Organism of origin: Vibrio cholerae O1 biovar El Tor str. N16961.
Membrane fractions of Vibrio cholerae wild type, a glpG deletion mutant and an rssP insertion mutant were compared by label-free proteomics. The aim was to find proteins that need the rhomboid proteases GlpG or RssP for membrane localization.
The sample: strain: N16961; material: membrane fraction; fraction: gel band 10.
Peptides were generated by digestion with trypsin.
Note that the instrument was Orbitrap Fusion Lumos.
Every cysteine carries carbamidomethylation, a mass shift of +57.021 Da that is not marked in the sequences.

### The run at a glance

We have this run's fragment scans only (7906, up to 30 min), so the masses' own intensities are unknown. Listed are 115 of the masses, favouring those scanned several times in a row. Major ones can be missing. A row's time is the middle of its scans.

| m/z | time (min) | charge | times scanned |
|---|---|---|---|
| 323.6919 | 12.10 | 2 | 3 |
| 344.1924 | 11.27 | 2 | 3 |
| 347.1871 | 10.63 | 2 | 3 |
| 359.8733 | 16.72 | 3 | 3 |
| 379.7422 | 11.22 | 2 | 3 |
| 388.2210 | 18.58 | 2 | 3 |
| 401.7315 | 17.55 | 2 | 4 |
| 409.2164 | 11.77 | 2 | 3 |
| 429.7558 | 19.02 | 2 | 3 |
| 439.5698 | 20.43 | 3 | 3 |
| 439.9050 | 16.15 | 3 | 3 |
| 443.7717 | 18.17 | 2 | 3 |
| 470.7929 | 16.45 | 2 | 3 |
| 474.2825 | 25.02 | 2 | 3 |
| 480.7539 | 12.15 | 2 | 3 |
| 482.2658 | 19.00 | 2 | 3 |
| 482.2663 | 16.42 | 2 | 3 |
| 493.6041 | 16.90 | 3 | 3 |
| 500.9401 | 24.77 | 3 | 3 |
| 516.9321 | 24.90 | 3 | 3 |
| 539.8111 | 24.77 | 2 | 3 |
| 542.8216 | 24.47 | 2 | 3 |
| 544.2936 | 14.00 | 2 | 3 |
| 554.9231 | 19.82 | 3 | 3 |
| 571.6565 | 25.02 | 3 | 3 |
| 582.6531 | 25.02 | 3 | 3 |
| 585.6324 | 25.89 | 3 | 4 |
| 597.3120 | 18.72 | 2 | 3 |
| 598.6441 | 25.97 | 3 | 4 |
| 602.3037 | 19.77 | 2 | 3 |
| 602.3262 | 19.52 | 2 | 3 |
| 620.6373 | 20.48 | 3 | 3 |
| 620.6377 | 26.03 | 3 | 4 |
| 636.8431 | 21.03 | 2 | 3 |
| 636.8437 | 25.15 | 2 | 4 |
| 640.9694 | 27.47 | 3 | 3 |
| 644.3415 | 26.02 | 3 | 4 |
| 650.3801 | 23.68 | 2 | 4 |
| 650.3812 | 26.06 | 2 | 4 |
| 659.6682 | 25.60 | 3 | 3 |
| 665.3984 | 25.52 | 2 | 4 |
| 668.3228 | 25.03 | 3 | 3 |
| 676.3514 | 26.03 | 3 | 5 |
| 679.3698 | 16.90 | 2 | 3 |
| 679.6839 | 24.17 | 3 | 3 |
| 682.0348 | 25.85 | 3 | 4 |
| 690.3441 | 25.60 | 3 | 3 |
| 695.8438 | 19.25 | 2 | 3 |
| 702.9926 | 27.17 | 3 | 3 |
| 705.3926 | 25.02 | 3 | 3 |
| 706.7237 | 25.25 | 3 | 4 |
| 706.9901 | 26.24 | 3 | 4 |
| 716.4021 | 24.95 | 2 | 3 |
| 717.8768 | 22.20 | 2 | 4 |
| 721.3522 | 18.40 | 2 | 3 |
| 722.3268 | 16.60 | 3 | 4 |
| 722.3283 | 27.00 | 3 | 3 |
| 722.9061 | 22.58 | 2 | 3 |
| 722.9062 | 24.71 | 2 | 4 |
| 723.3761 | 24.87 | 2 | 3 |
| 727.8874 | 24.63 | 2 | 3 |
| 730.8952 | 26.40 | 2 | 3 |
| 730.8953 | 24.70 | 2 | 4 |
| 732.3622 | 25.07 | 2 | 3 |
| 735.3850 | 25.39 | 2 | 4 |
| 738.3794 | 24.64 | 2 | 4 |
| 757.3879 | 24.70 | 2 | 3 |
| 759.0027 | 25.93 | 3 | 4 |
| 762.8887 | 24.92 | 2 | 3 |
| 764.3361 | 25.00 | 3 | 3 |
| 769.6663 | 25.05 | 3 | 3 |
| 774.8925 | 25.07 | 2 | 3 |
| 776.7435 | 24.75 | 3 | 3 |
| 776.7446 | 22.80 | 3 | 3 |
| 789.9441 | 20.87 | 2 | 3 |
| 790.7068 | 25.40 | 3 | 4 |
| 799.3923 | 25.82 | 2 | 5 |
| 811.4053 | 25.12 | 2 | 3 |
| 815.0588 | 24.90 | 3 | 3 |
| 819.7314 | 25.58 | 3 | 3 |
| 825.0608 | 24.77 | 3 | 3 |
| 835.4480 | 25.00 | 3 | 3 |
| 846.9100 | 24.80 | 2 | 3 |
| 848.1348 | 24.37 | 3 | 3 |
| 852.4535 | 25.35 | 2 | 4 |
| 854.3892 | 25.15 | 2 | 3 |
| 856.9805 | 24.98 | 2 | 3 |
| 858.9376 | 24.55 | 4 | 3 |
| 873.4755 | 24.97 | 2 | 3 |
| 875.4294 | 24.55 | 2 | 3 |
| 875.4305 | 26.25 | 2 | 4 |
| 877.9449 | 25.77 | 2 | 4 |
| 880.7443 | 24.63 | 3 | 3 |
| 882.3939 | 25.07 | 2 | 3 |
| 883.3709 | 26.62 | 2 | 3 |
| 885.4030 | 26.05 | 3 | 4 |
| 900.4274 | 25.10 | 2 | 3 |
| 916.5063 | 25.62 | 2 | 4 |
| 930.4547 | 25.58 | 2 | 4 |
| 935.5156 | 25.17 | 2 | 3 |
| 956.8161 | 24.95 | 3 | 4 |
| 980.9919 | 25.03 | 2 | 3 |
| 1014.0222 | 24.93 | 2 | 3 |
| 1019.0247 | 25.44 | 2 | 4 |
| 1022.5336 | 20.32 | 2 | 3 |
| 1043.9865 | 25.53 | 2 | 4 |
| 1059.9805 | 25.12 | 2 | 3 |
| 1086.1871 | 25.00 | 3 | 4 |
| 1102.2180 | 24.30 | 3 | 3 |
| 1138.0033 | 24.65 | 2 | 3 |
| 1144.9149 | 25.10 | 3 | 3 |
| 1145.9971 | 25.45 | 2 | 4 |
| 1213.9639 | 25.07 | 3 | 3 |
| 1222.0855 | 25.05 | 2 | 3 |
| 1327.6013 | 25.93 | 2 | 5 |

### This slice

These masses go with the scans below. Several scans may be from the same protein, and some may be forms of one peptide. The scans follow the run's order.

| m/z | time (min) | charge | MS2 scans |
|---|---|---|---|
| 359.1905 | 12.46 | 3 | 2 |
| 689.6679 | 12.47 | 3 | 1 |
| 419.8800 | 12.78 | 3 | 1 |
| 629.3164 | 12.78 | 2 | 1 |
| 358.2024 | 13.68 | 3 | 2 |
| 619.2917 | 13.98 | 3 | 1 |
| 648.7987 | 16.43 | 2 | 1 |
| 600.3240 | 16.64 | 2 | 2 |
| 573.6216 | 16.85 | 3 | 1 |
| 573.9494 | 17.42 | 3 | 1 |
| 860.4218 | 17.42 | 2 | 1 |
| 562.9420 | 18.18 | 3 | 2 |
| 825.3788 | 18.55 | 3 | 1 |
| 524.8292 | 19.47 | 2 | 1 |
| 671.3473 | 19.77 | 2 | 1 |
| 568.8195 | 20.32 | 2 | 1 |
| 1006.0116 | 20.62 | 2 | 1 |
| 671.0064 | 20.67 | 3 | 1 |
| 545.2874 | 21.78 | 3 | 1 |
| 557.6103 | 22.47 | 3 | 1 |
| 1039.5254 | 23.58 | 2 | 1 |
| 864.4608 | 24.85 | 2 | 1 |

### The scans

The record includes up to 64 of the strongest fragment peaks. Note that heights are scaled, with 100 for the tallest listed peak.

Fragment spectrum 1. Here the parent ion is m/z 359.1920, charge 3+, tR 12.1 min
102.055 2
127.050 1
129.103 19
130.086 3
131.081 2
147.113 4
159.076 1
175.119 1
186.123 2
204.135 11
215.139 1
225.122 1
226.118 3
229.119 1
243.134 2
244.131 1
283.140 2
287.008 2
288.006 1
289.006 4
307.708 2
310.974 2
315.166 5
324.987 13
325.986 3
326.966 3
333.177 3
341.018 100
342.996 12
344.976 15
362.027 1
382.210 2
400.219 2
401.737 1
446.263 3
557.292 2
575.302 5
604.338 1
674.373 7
Proposed peptides:
- TGDKVELEGK	0.99
Source protein: Integration host factor subunit beta (ihfB, Q9KQT4)
What each peak is: 102.055 immonium E, 129.103 y1-H2O+, 130.086 y1-NH3+, 131.081 a2+, 147.113 y1+, 159.076 b2+, 186.123 y2-H2O+, 204.135 y2+, 315.166 y3-H2O+, 333.177 y3+, 401.737 y7++, 446.263 y4+, 557.292 y5-H2O+, 575.302 y5+, 674.373 y6+

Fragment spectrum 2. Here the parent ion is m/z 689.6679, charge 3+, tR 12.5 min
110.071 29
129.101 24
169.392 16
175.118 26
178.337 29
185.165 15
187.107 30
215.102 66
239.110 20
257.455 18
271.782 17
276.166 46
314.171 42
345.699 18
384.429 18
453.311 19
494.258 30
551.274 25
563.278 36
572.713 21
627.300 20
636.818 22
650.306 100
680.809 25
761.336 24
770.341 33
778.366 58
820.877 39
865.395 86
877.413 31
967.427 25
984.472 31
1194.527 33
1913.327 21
Proposed peptides:
- VDVITHHANNTSQSASETR	0.99
Source protein: Methyl-accepting chemotaxis protein (VC_1298, Q9KSF8)
What each peak is: 110.071 immonium H, 175.118 y1+, 187.107 a2+, 215.102 b2+, 276.166 y2+, 314.171 b3+, 494.258 b9++, 551.274 b10++, 563.278 y5+, 650.306 y6+, 761.336 y7-NH3+, 770.341 y14++, 778.366 y7+, 820.877 y15++, 865.395 y8+, 877.413 y16++, 984.472 y18++, 1194.527 y11+

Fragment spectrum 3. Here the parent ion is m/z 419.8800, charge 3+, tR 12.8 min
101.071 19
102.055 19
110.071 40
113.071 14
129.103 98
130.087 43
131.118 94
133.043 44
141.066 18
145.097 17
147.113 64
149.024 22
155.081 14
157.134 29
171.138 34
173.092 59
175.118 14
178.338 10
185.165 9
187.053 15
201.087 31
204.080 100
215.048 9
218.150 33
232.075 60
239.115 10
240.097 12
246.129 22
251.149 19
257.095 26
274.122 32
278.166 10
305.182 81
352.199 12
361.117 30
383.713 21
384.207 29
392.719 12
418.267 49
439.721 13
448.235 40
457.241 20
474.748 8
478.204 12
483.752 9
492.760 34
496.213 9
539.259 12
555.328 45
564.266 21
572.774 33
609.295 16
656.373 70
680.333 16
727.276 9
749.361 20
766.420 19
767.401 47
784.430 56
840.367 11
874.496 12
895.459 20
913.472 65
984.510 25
Proposed peptides:
- LCAEQTHLSAK	0.99
Source protein: Integration host factor subunit beta (ihfB, Q9KQT4)
What each peak is: 101.071 immonium Q, 102.055 immonium E, 110.071 immonium H, 129.103 y1-H2O+, 130.087 y1-NH3+, 133.043 immonium C(cam), 147.113 y1+, 173.092 internal AE-CO, 201.087 internal AE, 204.080 internal CA-CO, 218.150 y2+, 232.075 internal CA, 239.115 internal TH, 246.129 a2+, 251.149 internal HL, 274.122 b2+, 278.166 y5++, 305.182 y3+, 352.199 internal THL, 361.117 internal CAE, 383.713 y7-H2O++, 384.207 y7-NH3++, 392.719 y7++, 418.267 y4+, 448.235 y8-H2O++, 457.241 y8++, 483.752 y9-H2O++, 492.760 y9++, 496.213 internal EQTH, 555.328 y5+, 564.266 y10-NH3++, 572.774 y10++, 656.373 y6+, 766.420 y7-H2O+, 767.401 y7-NH3+, 784.430 y7+, 840.367 b7+, 895.459 y8-H2O+, 913.472 y8+, 984.510 y9+

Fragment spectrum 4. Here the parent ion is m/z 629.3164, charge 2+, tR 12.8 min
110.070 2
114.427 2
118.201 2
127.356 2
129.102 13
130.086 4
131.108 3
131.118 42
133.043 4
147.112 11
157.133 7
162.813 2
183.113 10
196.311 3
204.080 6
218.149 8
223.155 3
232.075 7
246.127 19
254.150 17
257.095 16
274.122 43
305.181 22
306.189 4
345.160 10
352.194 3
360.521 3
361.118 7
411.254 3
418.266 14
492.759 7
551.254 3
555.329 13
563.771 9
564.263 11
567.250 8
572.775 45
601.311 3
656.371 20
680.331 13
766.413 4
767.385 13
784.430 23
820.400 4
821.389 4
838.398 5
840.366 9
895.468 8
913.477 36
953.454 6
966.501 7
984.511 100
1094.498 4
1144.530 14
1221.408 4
Same neutral mass as scan 3, at another charge and at about the same time. The peaks in common include that scan's y4+, y5+, y6+, y7+, y8+, y9+, y9++ and y10++.
Proposed peptides:
- LCAEQTHLSAK	0.99
Source protein: Integration host factor subunit beta (ihfB, Q9KQT4)
What each peak is: 110.070 immonium H, 129.102 y1-H2O+, 130.086 y1-NH3+, 133.043 immonium C(cam), 147.112 y1+, 204.080 internal CA-CO, 218.149 y2+, 232.075 internal CA, 246.127 a2+, 274.122 b2+, 305.181 y3+, 345.160 b3+, 361.118 internal CAE, 418.266 y4+, 492.759 y9++, 555.329 y5+, 563.771 y10-H2O++, 564.263 y10-NH3++, 572.775 y10++, 656.371 y6+, 766.413 y7-H2O+, 784.430 y7+, 840.366 b7+, 895.468 y8-H2O+, 913.477 y8+, 953.454 b8+, 966.501 y9-H2O+, 984.511 y9+, 1094.498 b10-NH3+

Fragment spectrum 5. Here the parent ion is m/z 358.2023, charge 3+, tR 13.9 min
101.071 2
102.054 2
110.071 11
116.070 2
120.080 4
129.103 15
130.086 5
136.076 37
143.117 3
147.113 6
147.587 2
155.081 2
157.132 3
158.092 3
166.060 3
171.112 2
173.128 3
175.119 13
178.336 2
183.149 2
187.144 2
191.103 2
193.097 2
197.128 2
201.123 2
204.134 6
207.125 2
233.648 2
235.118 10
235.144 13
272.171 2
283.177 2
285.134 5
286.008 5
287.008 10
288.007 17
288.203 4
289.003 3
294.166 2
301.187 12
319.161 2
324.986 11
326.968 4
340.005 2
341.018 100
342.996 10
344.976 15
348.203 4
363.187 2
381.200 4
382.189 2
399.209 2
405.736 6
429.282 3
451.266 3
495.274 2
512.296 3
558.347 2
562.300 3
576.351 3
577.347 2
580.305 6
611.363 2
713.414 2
Proposed peptides:
- YVPHFKPGK	0.99
Source protein: Integration host factor subunit beta (ihfB, Q9KQT4)
What each peak is: 110.071 immonium H, 120.080 immonium F, 129.103 y1-H2O+, 130.086 y1-NH3+, 136.076 immonium Y, 147.113 y1+, 204.134 y2+, 235.144 a2+, 283.177 y3-H2O+, 301.187 y3+, 382.189 internal PHF, 405.736 y7++, 429.282 y4+, 576.351 y5+, 713.414 y6+

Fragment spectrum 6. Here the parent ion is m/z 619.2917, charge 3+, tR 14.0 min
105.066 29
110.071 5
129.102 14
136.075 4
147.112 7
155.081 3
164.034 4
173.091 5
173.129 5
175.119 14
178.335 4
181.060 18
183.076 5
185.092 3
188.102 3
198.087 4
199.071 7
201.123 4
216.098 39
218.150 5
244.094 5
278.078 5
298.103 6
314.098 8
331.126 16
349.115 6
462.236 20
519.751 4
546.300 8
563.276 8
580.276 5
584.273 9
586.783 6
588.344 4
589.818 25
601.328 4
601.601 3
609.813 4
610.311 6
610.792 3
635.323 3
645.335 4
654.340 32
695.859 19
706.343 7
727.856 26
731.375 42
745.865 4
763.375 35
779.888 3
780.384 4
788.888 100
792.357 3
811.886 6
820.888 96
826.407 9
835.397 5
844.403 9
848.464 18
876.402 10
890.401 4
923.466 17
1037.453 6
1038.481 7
Proposed peptides:
- SQDAM[Oxidation]ESSRPYAQTIR	0.99
Source protein: ATP synthase gamma chain (atpG, Q9KNH4)
What each peak is: 136.075 immonium Y, 175.119 y1+, 188.102 a2+, 198.087 b2-H2O+, 199.071 b2-NH3+, 216.098 b2+, 244.094 internal QD, 314.098 b3-NH3+, 331.126 b3+, 546.300 y9++, 588.344 y5+, 589.818 y10++, 645.335 y11-H2O++, 654.340 y11++, 695.859 y12-CH4SO++, 727.856 y12++, 731.375 y13-CH4SO++, 763.375 y13++, 788.888 y14-CH4SO++, 811.886 y14-H2O++, 820.888 y14++, 848.464 y7+, 876.402 y15-NH3++

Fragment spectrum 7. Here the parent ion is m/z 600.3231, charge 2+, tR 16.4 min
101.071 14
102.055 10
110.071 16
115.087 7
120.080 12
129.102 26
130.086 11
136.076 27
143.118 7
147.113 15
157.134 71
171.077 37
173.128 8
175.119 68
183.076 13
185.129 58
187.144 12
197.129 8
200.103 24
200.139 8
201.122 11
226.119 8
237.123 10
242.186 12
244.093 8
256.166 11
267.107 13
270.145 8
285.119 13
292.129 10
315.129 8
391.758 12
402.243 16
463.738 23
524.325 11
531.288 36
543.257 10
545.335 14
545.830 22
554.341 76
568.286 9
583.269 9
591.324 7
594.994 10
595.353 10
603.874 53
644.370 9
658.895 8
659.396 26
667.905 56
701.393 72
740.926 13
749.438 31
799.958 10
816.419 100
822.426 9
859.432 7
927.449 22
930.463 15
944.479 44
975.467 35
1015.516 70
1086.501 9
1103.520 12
Proposed peptides:
- ALAQDGIEQVR	0.99
Source protein: Methyl-accepting chemotaxis protein (VC_1298, Q9KSF8)
What each peak is: 101.071 immonium Q, 102.055 immonium E, 157.134 a2+, 175.119 y1+, 185.129 b2+, 200.103 internal AQ, 244.093 internal QD, 256.166 b3+, 315.129 internal AQD, 402.243 y3+, 463.738 y8-H2O++, 531.288 y4+, 644.370 y5+, 701.393 y6+, 816.419 y7+, 927.449 y8-NH3+, 944.479 y8+, 1015.516 y9+

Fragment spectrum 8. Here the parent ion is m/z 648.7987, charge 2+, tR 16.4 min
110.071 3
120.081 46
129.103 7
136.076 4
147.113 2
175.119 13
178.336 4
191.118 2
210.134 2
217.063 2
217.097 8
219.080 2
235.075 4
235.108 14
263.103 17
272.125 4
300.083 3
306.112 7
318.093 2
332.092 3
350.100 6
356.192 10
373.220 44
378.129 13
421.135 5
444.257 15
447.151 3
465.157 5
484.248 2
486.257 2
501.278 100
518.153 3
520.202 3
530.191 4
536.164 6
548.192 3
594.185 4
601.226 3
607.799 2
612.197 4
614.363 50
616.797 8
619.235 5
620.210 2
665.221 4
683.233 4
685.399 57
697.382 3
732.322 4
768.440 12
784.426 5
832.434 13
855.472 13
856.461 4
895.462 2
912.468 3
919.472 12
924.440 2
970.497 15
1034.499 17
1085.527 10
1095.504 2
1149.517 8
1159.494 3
Proposed peptides:
- FDDSM[Oxidation]ALGAPTR	0.99
Source protein: Phosphatidylserine decarboxylase proenzyme (psd, Q9KV19)
What each peak is: 120.081 immonium F, 175.119 y1+, 217.063 internal SM[Oxidation]-H2O, 219.080 internal M[Oxidation]A, 235.075 internal SM[Oxidation], 235.108 a2+, 263.103 b2+, 300.083 internal DDS-H2O, 306.112 internal SM[Oxidation]A, 318.093 internal DDS, 332.092 internal DSM[Oxidation]-H2O, 350.100 internal DSM[Oxidation], 356.192 y3-NH3+, 373.220 y3+, 378.129 b3+, 444.257 y4+, 447.151 b4-H2O+, 465.157 b4+, 484.248 y5-NH3+, 501.278 y5+, 594.185 b5-H2O+, 612.197 b5+, 614.363 y6+, 616.797 precursor-CH4SO++, 619.235 b6-CH4SO+, 665.221 b6-H2O+, 683.233 b6+, 685.399 y7+, 732.322 b7-CH4SO+, 768.440 y8-CH4SO+, 832.434 y8+, 855.472 y9-CH4SO+, 919.472 y9+, 970.497 y10-CH4SO+, 1034.499 y10+, 1085.527 y11-CH4SO+, 1149.517 y11+

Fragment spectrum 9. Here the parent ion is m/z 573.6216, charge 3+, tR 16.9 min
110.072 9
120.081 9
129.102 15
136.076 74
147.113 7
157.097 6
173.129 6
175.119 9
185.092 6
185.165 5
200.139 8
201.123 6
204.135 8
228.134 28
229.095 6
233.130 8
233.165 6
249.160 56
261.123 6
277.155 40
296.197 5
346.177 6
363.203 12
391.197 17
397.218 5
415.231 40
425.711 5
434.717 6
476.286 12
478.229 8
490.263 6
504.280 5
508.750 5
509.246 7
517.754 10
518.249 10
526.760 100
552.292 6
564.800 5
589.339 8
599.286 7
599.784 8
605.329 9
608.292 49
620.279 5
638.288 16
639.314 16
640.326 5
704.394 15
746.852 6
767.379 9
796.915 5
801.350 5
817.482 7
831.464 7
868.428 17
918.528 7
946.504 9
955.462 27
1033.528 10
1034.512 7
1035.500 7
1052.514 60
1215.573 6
Proposed peptides:
- GGIYLYPSTQSHPNGK	0.99
Source protein: Fructose-1,6-bisphosphatase class 1 (fbp, Q9KP35)
What each peak is: 110.072 immonium H, 129.102 y1-H2O+, 136.076 immonium Y, 147.113 y1+, 157.097 internal PS-CO, 185.092 internal PS, 200.139 a3+, 204.135 y2+, 228.134 b3+, 233.130 internal YP-CO, 249.160 internal IY-CO, 261.123 internal YP, 277.155 internal IY, 363.203 a4+, 391.197 b4+, 397.218 y4-H2O+, 415.231 y4+, 425.711 y8-H2O++, 434.717 y8++, 476.286 a5+, 478.229 y9++, 504.280 b5+, 517.754 y10-H2O++, 518.249 y10-NH3++, 526.760 y10++, 552.292 y5+, 599.286 y11-H2O++, 599.784 y11-NH3++, 608.292 y11++, 638.288 internal PSTQSH, 639.314 y6+, 767.379 y7+, 868.428 y8+, 955.462 y9+, 1034.512 y10-H2O+, 1052.514 y10+, 1215.573 y11+

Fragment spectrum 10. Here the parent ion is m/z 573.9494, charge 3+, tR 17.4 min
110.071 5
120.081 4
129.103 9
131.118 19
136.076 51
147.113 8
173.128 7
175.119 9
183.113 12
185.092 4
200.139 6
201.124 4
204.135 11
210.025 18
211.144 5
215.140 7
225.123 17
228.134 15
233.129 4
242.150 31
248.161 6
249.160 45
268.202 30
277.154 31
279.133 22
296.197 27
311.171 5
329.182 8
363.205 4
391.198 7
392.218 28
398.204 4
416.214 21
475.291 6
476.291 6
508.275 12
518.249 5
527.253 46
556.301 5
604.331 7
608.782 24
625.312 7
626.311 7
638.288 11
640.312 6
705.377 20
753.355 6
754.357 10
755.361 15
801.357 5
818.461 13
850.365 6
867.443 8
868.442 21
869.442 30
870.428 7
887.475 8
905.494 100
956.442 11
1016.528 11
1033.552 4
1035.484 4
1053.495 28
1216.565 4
Compared with scan 9, the neutral mass is about 0.98 Da heavier. Shared peaks include scan 9's b3+, b4+, y1+ and y2+. Moved by the same mass, divided by the ion's charge: that scan's y4+ to 416.214, y9+ to 956.442, y10+ to 1053.495, y10++ to 527.253, y11+ to 1216.565.
Proposed peptides:
- GGIYLYPSTQSHPN[Deamidated]GK	0.95
Source protein: Fructose-1,6-bisphosphatase class 1 (fbp, Q9KP35)
What each peak is: 110.071 immonium H, 129.103 y1-H2O+, 136.076 immonium Y, 147.113 y1+, 200.139 a3+, 204.135 y2+, 228.134 b3+, 363.205 a4+, 391.198 b4+, 398.204 y4-H2O+, 416.214 y4+, 518.249 y10-H2O++, 527.253 y10++, 608.782 y11++, 638.288 internal PSTQSH, 956.442 y9+, 1035.484 y10-H2O+, 1053.495 y10+, 1216.565 y11+

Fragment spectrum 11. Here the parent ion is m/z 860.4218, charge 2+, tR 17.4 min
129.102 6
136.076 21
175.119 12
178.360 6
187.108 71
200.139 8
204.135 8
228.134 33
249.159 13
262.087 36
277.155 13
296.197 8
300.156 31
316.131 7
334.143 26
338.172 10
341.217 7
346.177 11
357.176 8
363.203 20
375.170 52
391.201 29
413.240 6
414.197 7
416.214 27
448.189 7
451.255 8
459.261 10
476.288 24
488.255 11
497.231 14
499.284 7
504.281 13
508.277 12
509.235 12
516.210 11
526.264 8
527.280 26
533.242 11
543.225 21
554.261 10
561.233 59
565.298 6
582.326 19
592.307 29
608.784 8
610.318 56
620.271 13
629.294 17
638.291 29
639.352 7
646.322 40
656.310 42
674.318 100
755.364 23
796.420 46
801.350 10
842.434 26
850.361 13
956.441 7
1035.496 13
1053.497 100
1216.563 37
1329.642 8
Same neutral mass as scan 10, in a different charge state and at about the same time. Recurring here: scan 10's b3+, b4+, y2+, y4+, y9+, y10+, y11+ and y11++.
Proposed peptides:
- GGIYLYPSTQSHPN[Deamidated]GK	0.65
- something else	0.35
Source protein: Fructose-1,6-bisphosphatase class 1 (fbp, Q9KP35), if the peptide is right
What each peak is: 129.102 y1-H2O+, 136.076 immonium Y, 187.108 y2-NH3+, 200.139 a3+, 204.135 y2+, 228.134 b3+, 363.203 a4+, 391.201 b4+, 414.197 internal PSTQ, 416.214 y4+, 476.288 a5+, 504.281 b5+, 608.784 y11++, 638.291 internal PSTQSH, 956.441 y9+, 1053.497 y10+, 1216.563 y11+, 1329.642 y12+

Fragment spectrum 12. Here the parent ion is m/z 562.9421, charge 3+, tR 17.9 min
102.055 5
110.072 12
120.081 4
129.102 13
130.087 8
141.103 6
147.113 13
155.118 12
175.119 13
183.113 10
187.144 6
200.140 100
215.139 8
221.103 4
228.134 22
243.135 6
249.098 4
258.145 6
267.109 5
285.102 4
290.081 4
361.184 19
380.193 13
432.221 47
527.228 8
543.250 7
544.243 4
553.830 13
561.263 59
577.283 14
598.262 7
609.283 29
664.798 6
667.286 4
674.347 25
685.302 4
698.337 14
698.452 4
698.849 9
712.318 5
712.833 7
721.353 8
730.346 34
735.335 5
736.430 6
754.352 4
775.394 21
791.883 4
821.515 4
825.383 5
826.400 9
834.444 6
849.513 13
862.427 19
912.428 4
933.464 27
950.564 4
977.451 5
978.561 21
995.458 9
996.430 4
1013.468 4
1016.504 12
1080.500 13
Proposed peptides:
- NILEHM[Oxidation]ASTLEAGER	0.99
Source protein: Integration host factor subunit beta (ihfB, Q9KQT4)
What each peak is: 102.055 immonium E, 110.072 immonium H, 175.119 y1+, 187.144 internal TL-CO, 200.140 a2+, 215.139 internal TL, 228.134 b2+, 243.135 internal LE, 249.098 internal EH-H2O, 267.109 internal EH, 285.102 internal HM[Oxidation], 361.184 y3+, 380.193 internal LEH, 432.221 y4+, 527.228 internal LEHM[Oxidation], 543.250 y5-H2O+, 561.263 y5+, 577.283 y11-CH4SO++, 609.283 y11++, 664.798 y12-H2O++, 674.347 y6+, 730.346 y13++, 754.352 b6+, 775.394 y7+, 862.427 y8+, 912.428 b8+, 933.464 y9+, 995.458 b9-H2O+, 1013.468 b9+, 1016.504 y10-CH4SO+, 1080.500 y10+

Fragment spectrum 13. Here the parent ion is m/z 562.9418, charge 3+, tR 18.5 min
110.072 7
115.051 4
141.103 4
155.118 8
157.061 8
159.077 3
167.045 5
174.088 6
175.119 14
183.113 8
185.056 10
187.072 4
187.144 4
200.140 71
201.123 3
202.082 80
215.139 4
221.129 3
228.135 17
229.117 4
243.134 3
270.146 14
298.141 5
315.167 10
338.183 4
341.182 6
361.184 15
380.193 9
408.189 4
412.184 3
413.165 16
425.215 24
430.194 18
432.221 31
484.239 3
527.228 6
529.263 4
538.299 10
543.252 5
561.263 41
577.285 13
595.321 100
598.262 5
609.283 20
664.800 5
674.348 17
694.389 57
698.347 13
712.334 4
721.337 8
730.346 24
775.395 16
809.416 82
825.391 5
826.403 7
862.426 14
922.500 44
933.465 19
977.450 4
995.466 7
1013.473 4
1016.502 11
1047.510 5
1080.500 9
The same precursor as scan 12. Recurring here: that scan's y5+, y6+, y7+, y8+, y9+, y10+, y11++ and y13++.
Proposed peptides:
- NILEHM[Oxidation]ASTLEAGER	0.99
Source protein: Integration host factor subunit beta (ihfB, Q9KQT4)
What each peak is: 110.072 immonium H, 175.119 y1+, 200.140 a2+, 228.135 b2+, 361.184 y3+, 380.193 internal LEH, 432.221 y4+, 527.228 internal LEHM[Oxidation], 543.252 y5-H2O+, 561.263 y5+, 577.285 y11-CH4SO++, 609.283 y11++, 664.800 y12-H2O++, 674.348 y6+, 698.347 y13-CH4SO++, 721.337 y13-H2O++, 730.346 y13++, 775.395 y7+, 825.391 b7+, 862.426 y8+, 933.465 y9+, 995.466 b9-H2O+, 1013.473 b9+, 1016.502 y10-CH4SO+, 1080.500 y10+
Likely co-fragmented peptide: SNLDVGISYR (2+, m/z 562.29): 202.082 b2+, 315.167 b3+, 338.183 y2+, 425.215 y3+, 430.194 b4+, 529.263 b5+, 538.299 y4+, 595.321 y5+, 694.389 y6+, 809.416 y7+, 922.500 y8+

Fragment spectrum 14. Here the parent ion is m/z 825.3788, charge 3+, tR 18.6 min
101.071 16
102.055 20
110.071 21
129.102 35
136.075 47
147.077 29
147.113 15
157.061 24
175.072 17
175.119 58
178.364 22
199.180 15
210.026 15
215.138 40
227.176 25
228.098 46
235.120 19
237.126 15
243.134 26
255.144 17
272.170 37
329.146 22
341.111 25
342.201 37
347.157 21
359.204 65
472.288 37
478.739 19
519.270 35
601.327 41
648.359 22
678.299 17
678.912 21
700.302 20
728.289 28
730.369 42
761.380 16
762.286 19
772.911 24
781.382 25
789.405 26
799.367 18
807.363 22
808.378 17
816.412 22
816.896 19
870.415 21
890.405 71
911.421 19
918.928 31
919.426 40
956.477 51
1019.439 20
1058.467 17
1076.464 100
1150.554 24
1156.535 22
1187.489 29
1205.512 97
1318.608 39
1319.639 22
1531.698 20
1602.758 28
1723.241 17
Proposed peptides:
- SSATYQPHANVIEGECEEISPR	0.99
Source protein: Uncharacterized protein (VC_A0845, Q9KLA1)
What each peak is: 101.071 immonium Q, 102.055 immonium E, 110.071 immonium H, 136.075 immonium Y, 147.077 a2+, 157.061 b2-H2O+, 175.072 b2+, 175.119 y1+, 215.138 internal IE-CO, 228.098 b3-H2O+, 235.120 internal PH, 243.134 internal IE, 255.144 y2-NH3+, 272.170 y2+, 329.146 b4-H2O+, 342.201 internal VIE, 347.157 b4+, 359.204 y3+, 472.288 y4+, 519.270 internal PHANV, 601.327 y5+, 730.369 y6+, 870.415 y15++, 890.405 y7+, 918.928 y16++, 919.426 y16++ isotope, 1019.439 y8+, 1058.467 b19++, 1076.464 y9+, 1150.554 y20++, 1156.535 b11+, 1187.489 y10-H2O+, 1205.512 y10+, 1318.608 y11+, 1531.698 y13+, 1602.758 y14+

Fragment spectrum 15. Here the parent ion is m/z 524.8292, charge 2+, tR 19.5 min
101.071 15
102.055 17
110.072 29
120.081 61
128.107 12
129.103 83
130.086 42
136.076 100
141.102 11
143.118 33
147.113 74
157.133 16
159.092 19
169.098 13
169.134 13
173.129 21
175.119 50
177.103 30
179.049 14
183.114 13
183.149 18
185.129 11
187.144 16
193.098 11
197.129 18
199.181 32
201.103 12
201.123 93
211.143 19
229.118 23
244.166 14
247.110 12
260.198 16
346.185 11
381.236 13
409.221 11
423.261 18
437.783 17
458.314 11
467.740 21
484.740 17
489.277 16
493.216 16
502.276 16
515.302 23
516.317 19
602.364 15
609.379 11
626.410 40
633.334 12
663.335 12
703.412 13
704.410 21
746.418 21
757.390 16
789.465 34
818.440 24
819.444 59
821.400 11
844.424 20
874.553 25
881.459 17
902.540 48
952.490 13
Proposed peptides: unidentified

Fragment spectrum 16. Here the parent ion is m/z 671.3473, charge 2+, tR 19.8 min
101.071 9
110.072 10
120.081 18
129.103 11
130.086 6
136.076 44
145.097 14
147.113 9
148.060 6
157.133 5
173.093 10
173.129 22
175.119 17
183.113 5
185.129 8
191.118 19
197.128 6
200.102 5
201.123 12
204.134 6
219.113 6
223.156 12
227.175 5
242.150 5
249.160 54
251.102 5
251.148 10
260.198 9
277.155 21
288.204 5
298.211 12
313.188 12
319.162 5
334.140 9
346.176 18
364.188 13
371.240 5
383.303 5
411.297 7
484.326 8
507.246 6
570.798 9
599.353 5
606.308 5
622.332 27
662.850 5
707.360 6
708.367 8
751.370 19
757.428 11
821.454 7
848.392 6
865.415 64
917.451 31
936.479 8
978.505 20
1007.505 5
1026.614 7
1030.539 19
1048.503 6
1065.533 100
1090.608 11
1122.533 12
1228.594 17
Proposed peptides:
- IYSINEGNYIR	0.90
Source protein: Fructose-1,6-bisphosphatase class 1 (fbp, Q9KP35)
What each peak is: 136.076 immonium Y, 173.129 internal SI-CO, 175.119 y1+, 183.113 internal SI-H2O, 201.123 internal SI, 249.160 a2+, 251.102 internal YS, 277.155 b2+, 288.204 y2+, 346.176 b3-H2O+, 364.188 b3+, 622.332 y5+, 751.370 y6+, 848.392 y7-NH3+, 865.415 y7+, 978.505 y8+, 1048.503 y9-NH3+, 1065.533 y9+, 1228.594 y10+

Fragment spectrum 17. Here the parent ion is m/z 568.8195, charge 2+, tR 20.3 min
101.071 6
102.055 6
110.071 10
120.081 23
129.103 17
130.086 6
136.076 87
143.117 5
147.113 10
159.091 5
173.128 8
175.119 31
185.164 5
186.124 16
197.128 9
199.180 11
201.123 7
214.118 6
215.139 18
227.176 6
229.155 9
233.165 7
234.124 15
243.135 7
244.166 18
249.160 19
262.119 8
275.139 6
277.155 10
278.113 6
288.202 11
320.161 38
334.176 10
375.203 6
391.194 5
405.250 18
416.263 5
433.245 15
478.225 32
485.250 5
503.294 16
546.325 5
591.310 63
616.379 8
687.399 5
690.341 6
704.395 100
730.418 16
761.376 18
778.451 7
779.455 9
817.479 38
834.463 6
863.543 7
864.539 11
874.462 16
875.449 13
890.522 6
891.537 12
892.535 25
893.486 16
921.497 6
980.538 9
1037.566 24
Proposed peptides:
- VGYIIISTDR	0.99
Source protein: ATP synthase gamma chain (atpG, Q9KNH4)
What each peak is: 129.103 a2+, 136.076 immonium Y, 173.128 internal IS-CO, 175.119 y1+, 199.180 internal II-CO, 201.123 internal IS, 227.176 internal II, 249.160 internal YI-CO, 277.155 internal YI, 320.161 b3+, 334.176 internal GYI, 391.194 y3+, 405.250 a4+, 433.245 b4+, 478.225 y4+, 546.325 b5+, 591.310 y5+, 704.395 y6+, 817.479 y7+, 980.538 y8+, 1037.566 y9+

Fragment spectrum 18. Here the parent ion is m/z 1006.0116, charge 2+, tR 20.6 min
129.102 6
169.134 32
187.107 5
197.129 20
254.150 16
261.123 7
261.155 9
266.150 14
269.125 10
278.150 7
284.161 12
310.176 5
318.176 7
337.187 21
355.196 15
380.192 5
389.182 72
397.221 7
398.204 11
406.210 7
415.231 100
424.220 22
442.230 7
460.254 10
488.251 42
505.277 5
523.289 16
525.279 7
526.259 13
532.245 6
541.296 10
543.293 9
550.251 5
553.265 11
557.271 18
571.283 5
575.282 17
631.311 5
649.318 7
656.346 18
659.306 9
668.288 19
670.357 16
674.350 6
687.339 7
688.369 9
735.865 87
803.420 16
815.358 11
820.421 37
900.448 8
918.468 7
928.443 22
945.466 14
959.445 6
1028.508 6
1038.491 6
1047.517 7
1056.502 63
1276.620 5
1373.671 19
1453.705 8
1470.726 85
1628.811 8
Proposed peptides:
- VSPVGTPPTQEDFLQPGNK	0.99
Source protein: Fructose-1,6-bisphosphatase class 1 (fbp, Q9KP35)
What each peak is: 129.102 y1-H2O+, 169.134 internal PV-CO, 187.107 b2+, 197.129 internal PV, 254.150 internal PVG, 261.155 y2+, 266.150 b3-H2O+, 269.125 internal PGN, 284.161 b3+, 318.176 y3+, 355.196 internal PVGT, 397.221 y4-H2O+, 398.204 y4-NH3+, 415.231 y4+, 424.220 internal PPTQ, 523.289 b6-H2O+, 526.259 y5-NH3+, 541.296 b6+, 543.293 y5+, 553.265 internal PPTQE, 668.288 internal PPTQED, 687.339 y12++, 735.865 y13++, 918.468 y8+, 1047.517 y9+, 1276.620 y11+, 1373.671 y12+, 1453.705 y13-NH3+, 1470.726 y13+

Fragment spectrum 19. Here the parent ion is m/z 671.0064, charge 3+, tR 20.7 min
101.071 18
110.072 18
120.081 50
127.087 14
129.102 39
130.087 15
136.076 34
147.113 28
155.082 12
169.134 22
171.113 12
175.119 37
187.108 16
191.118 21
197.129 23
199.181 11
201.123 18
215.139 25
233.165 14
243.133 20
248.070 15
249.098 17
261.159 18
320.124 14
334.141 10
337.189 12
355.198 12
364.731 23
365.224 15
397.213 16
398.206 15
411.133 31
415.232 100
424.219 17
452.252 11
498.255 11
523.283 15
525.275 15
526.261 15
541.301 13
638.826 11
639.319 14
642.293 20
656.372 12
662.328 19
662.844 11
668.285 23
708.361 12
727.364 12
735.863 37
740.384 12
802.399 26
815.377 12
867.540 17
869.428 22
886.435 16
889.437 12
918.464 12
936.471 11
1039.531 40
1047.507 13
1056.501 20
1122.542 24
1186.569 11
Same neutral mass as scan 18, at another charge and at about the same time. The peaks in common include scan 18's b2+, b6+, y2+, y4+, y8+, y9+ and y13++.
Proposed peptides:
- VSPVGTPPTQEDFLQPGNK	0.90
Source protein: Fructose-1,6-bisphosphatase class 1 (fbp, Q9KP35)
What each peak is: 101.071 immonium Q, 120.081 immonium F, 129.102 y1-H2O+, 130.087 y1-NH3+, 147.113 y1+, 187.108 b2+, 261.159 y2+, 355.198 internal PVGT, 365.224 b4-H2O+, 398.206 y4-NH3+, 415.232 y4+, 424.219 internal PPTQ, 452.252 internal PVGTP, 523.283 b6-H2O+, 526.261 y5-NH3+, 541.301 b6+, 656.372 y6+, 668.285 internal PPTQED, 727.364 y13-NH3++, 735.863 y13++, 918.464 y8+, 1047.507 y9+

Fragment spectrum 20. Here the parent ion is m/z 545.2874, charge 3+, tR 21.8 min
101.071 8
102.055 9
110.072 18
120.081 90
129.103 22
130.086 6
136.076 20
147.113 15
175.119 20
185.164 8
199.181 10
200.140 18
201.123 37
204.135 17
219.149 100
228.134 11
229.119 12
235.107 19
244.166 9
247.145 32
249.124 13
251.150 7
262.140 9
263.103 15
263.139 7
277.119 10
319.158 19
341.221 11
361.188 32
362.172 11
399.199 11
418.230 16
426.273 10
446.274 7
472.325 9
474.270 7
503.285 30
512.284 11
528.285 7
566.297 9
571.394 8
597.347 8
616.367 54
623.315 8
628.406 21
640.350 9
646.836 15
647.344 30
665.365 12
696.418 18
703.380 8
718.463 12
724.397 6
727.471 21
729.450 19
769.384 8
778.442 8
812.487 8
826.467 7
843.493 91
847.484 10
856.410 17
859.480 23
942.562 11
Proposed peptides:
- DLIHSVLSEQLHDK	0.99
Source protein: Methyl-accepting chemotaxis protein (VC_1298, Q9KSF8)
What each peak is: 101.071 immonium Q, 102.055 immonium E, 110.072 immonium H, 129.103 y1-H2O+, 130.086 y1-NH3+, 147.113 y1+, 201.123 a2+, 229.119 b2+, 262.140 y2+, 399.199 y3+, 512.284 y4+, 566.297 b5+, 623.315 y5-NH3+, 640.350 y5+, 646.836 y11++, 647.344 b6-H2O+, 665.365 b6+, 703.380 y12++, 769.384 y6+, 778.442 b7+, 856.410 y7+

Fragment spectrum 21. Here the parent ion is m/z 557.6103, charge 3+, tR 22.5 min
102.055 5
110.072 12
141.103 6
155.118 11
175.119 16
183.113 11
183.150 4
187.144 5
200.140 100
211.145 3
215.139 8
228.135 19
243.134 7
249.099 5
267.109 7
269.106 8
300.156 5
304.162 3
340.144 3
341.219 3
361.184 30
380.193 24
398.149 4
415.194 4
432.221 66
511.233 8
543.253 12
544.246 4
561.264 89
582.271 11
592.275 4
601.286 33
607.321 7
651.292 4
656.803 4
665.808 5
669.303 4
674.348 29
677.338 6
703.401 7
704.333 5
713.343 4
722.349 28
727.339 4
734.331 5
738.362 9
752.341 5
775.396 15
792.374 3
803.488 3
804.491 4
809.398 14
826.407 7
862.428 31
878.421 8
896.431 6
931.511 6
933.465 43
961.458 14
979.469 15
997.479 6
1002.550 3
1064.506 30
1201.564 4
Relative to scan 13, this peptide measures about 15.99 Da lighter. The peaks in common include scan 13's y1+, y3+, y4+, y5+, y6+, y7+, y8+ and y9+. Shifted by that mass, divided by the ion's charge: that scan's b7+ to 809.398, b9+ to 997.479, y10+ to 1064.506, y11++ to 601.286, y13++ to 722.349.
Proposed peptides:
- NILEHMASTLEAGER	0.99
Source protein: Integration host factor subunit beta (ihfB, Q9KQT4)
What each peak is: 102.055 immonium E, 110.072 immonium H, 175.119 y1+, 187.144 internal TL-CO, 200.140 a2+, 215.139 internal TL, 228.135 b2+, 243.134 internal LE, 249.099 internal EH-H2O, 267.109 internal EH, 269.106 internal HM, 304.162 y2+, 340.144 internal HMA, 341.219 b3+, 361.184 y3+, 380.193 internal LEH, 398.149 internal EHM, 415.194 y4-NH3+, 432.221 y4+, 511.233 internal LEHM, 543.253 y5-H2O+, 561.264 y5+, 592.275 y11-H2O++, 601.286 y11++, 607.321 b5+, 656.803 y12-H2O++, 665.808 y12++, 674.348 y6+, 713.343 y13-H2O++, 722.349 y13++, 738.362 b6+, 775.396 y7+, 792.374 b7-NH3+, 809.398 b7+, 862.428 y8+, 878.421 b8-H2O+, 896.431 b8+, 933.465 y9+, 979.469 b9-H2O+, 997.479 b9+, 1064.506 y10+, 1201.564 y11+

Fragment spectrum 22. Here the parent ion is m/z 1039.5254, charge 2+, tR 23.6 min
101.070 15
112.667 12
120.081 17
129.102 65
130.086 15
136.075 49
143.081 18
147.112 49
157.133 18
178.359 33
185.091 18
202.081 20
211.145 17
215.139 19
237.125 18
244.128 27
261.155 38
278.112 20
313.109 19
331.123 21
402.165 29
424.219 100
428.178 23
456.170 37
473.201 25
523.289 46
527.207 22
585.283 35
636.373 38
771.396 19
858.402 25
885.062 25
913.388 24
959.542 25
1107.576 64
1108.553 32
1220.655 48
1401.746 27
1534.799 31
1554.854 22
Proposed peptides:
- AATDNASNLIDDLQLVYNK	0.99
Source protein: ATP synthase gamma chain (atpG, Q9KNH4)
What each peak is: 101.070 immonium Q, 129.102 y1-H2O+, 130.086 y1-NH3+, 136.075 immonium Y, 143.081 b2+, 147.112 y1+, 202.081 internal SN, 244.128 b3+, 261.155 y2+, 278.112 internal YN, 331.123 internal TDN, 402.165 internal ATDN, 424.219 y3+, 456.170 b5-NH3+, 473.201 b5+, 523.289 y4+, 527.207 b6-NH3+, 636.373 y5+, 858.402 b9+, 1107.576 y9+, 1220.655 y10+, 1534.799 y13+

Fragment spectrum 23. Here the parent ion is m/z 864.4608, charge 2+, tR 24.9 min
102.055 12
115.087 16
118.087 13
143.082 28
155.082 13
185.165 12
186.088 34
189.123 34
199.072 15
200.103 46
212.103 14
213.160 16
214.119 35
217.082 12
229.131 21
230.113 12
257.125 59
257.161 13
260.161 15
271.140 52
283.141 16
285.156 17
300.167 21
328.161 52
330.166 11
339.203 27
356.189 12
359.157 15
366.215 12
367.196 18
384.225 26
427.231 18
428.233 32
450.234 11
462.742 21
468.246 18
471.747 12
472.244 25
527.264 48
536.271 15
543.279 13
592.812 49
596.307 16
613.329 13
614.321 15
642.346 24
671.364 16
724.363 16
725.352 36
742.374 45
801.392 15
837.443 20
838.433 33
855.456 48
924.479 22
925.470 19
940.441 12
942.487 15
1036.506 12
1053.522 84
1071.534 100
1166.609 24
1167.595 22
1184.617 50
Proposed peptides:
- QAAITQELSEIVGGAAAV	0.99
Source protein: ATP synthase gamma chain (atpG, Q9KNH4)
What each peak is: 102.055 immonium E, 115.087 internal AA-CO, 118.087 y1+, 143.082 internal AA, 185.165 internal IV-CO, 186.088 internal GGA, 189.123 y2+, 199.072 internal SE-H2O, 200.103 b2+, 212.103 internal TQ-H2O, 213.160 internal IV, 214.119 internal VGG, 217.082 internal SE, 230.113 internal TQ, 257.125 internal GGAA, 260.161 y3+, 271.140 b3+, 285.156 internal VGGA, 330.166 internal ELS, 359.157 internal TQE, 366.215 b4-H2O+, 367.196 b4-NH3+, 384.225 b4+, 468.246 b5-NH3+, 472.244 internal ITQE, 596.307 b6-NH3+, 613.329 b6+, 724.363 b7-H2O+, 725.352 b7-NH3+, 742.374 b7+, 837.443 b8-H2O+, 838.433 b8-NH3+, 855.456 b8+, 924.479 b9-H2O+, 925.470 b9-NH3+, 942.487 b9+, 1053.522 b10-H2O+, 1071.534 b10+, 1166.609 b11-H2O+, 1167.595 b11-NH3+, 1184.617 b11+

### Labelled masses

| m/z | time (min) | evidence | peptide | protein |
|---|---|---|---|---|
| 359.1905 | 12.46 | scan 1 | TGDKVELEGK | ihfB |
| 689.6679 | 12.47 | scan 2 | VDVITHHANNTSQSASETR | Methyl-accepting chemotaxis protein (Q9KSF8) |
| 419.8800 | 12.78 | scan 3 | LCAEQTHLSAK | ihfB |
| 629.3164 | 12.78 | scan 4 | LCAEQTHLSAK | ihfB |
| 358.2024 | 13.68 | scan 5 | YVPHFKPGK | ihfB |
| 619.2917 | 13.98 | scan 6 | SQDAM[Oxidation]ESSRPYAQTIR | atpG |
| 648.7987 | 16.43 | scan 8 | FDDSM[Oxidation]ALGAPTR | psd |
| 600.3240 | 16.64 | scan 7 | ALAQDGIEQVR | Methyl-accepting chemotaxis protein (Q9KSF8) |
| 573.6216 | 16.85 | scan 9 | GGIYLYPSTQSHPNGK | fbp |
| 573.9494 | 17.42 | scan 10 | GGIYLYPSTQSHPN[Deamidated]GK | fbp |
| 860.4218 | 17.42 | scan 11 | GGIYLYPSTQSHPN[Deamidated]GK (uncertain) | fbp, if the peptide is right |
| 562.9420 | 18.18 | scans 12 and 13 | NILEHM[Oxidation]ASTLEAGER | ihfB |
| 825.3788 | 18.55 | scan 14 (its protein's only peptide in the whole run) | SSATYQPHANVIEGECEEISPR | Uncharacterized protein (Q9KLA1) (rests on one peptide) |
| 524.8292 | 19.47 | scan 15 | unknown | - |
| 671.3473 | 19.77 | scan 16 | IYSINEGNYIR | fbp |
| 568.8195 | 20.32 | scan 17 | VGYIIISTDR | atpG |
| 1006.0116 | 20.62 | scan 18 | VSPVGTPPTQEDFLQPGNK | fbp |
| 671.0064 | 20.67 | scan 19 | VSPVGTPPTQEDFLQPGNK | fbp |
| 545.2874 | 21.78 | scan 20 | DLIHSVLSEQLHDK | Methyl-accepting chemotaxis protein (Q9KSF8) |
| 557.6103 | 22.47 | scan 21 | NILEHMASTLEAGER | ihfB |
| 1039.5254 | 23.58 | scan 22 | AATDNASNLIDDLQLVYNK | atpG |
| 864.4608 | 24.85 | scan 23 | QAAITQELSEIVGGAAAV | atpG |

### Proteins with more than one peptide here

- Scans 1, 3, 4, 5, 12, 13 and 21: 4 peptides of Integration host factor subunit beta (ihfB, Q9KQT4). These scans cover residues 10-20, 28-42 and 66-84 of its 92 residues.
- Scans 2, 7 and 20: 3 peptides of Methyl-accepting chemotaxis protein (VC_1298, Q9KSF8). These scans cover residues 34-47, 74-84 and 493-511 of its 543 residues.
- Scans 6, 17, 22 and 23: 4 peptides of ATP synthase gamma chain (atpG, Q9KNH4). These scans cover residues 35-50, 76-85, 250-268 and 271-288 of its 288 residues.
- Scans 9, 10, 16, 18 and 19: 3 peptides of Fructose-1,6-bisphosphatase class 1 (fbp, Q9KP35). These scans cover residues 139-157, 207-217 and 259-274 of its 336 residues. Scan 11 may belong here too.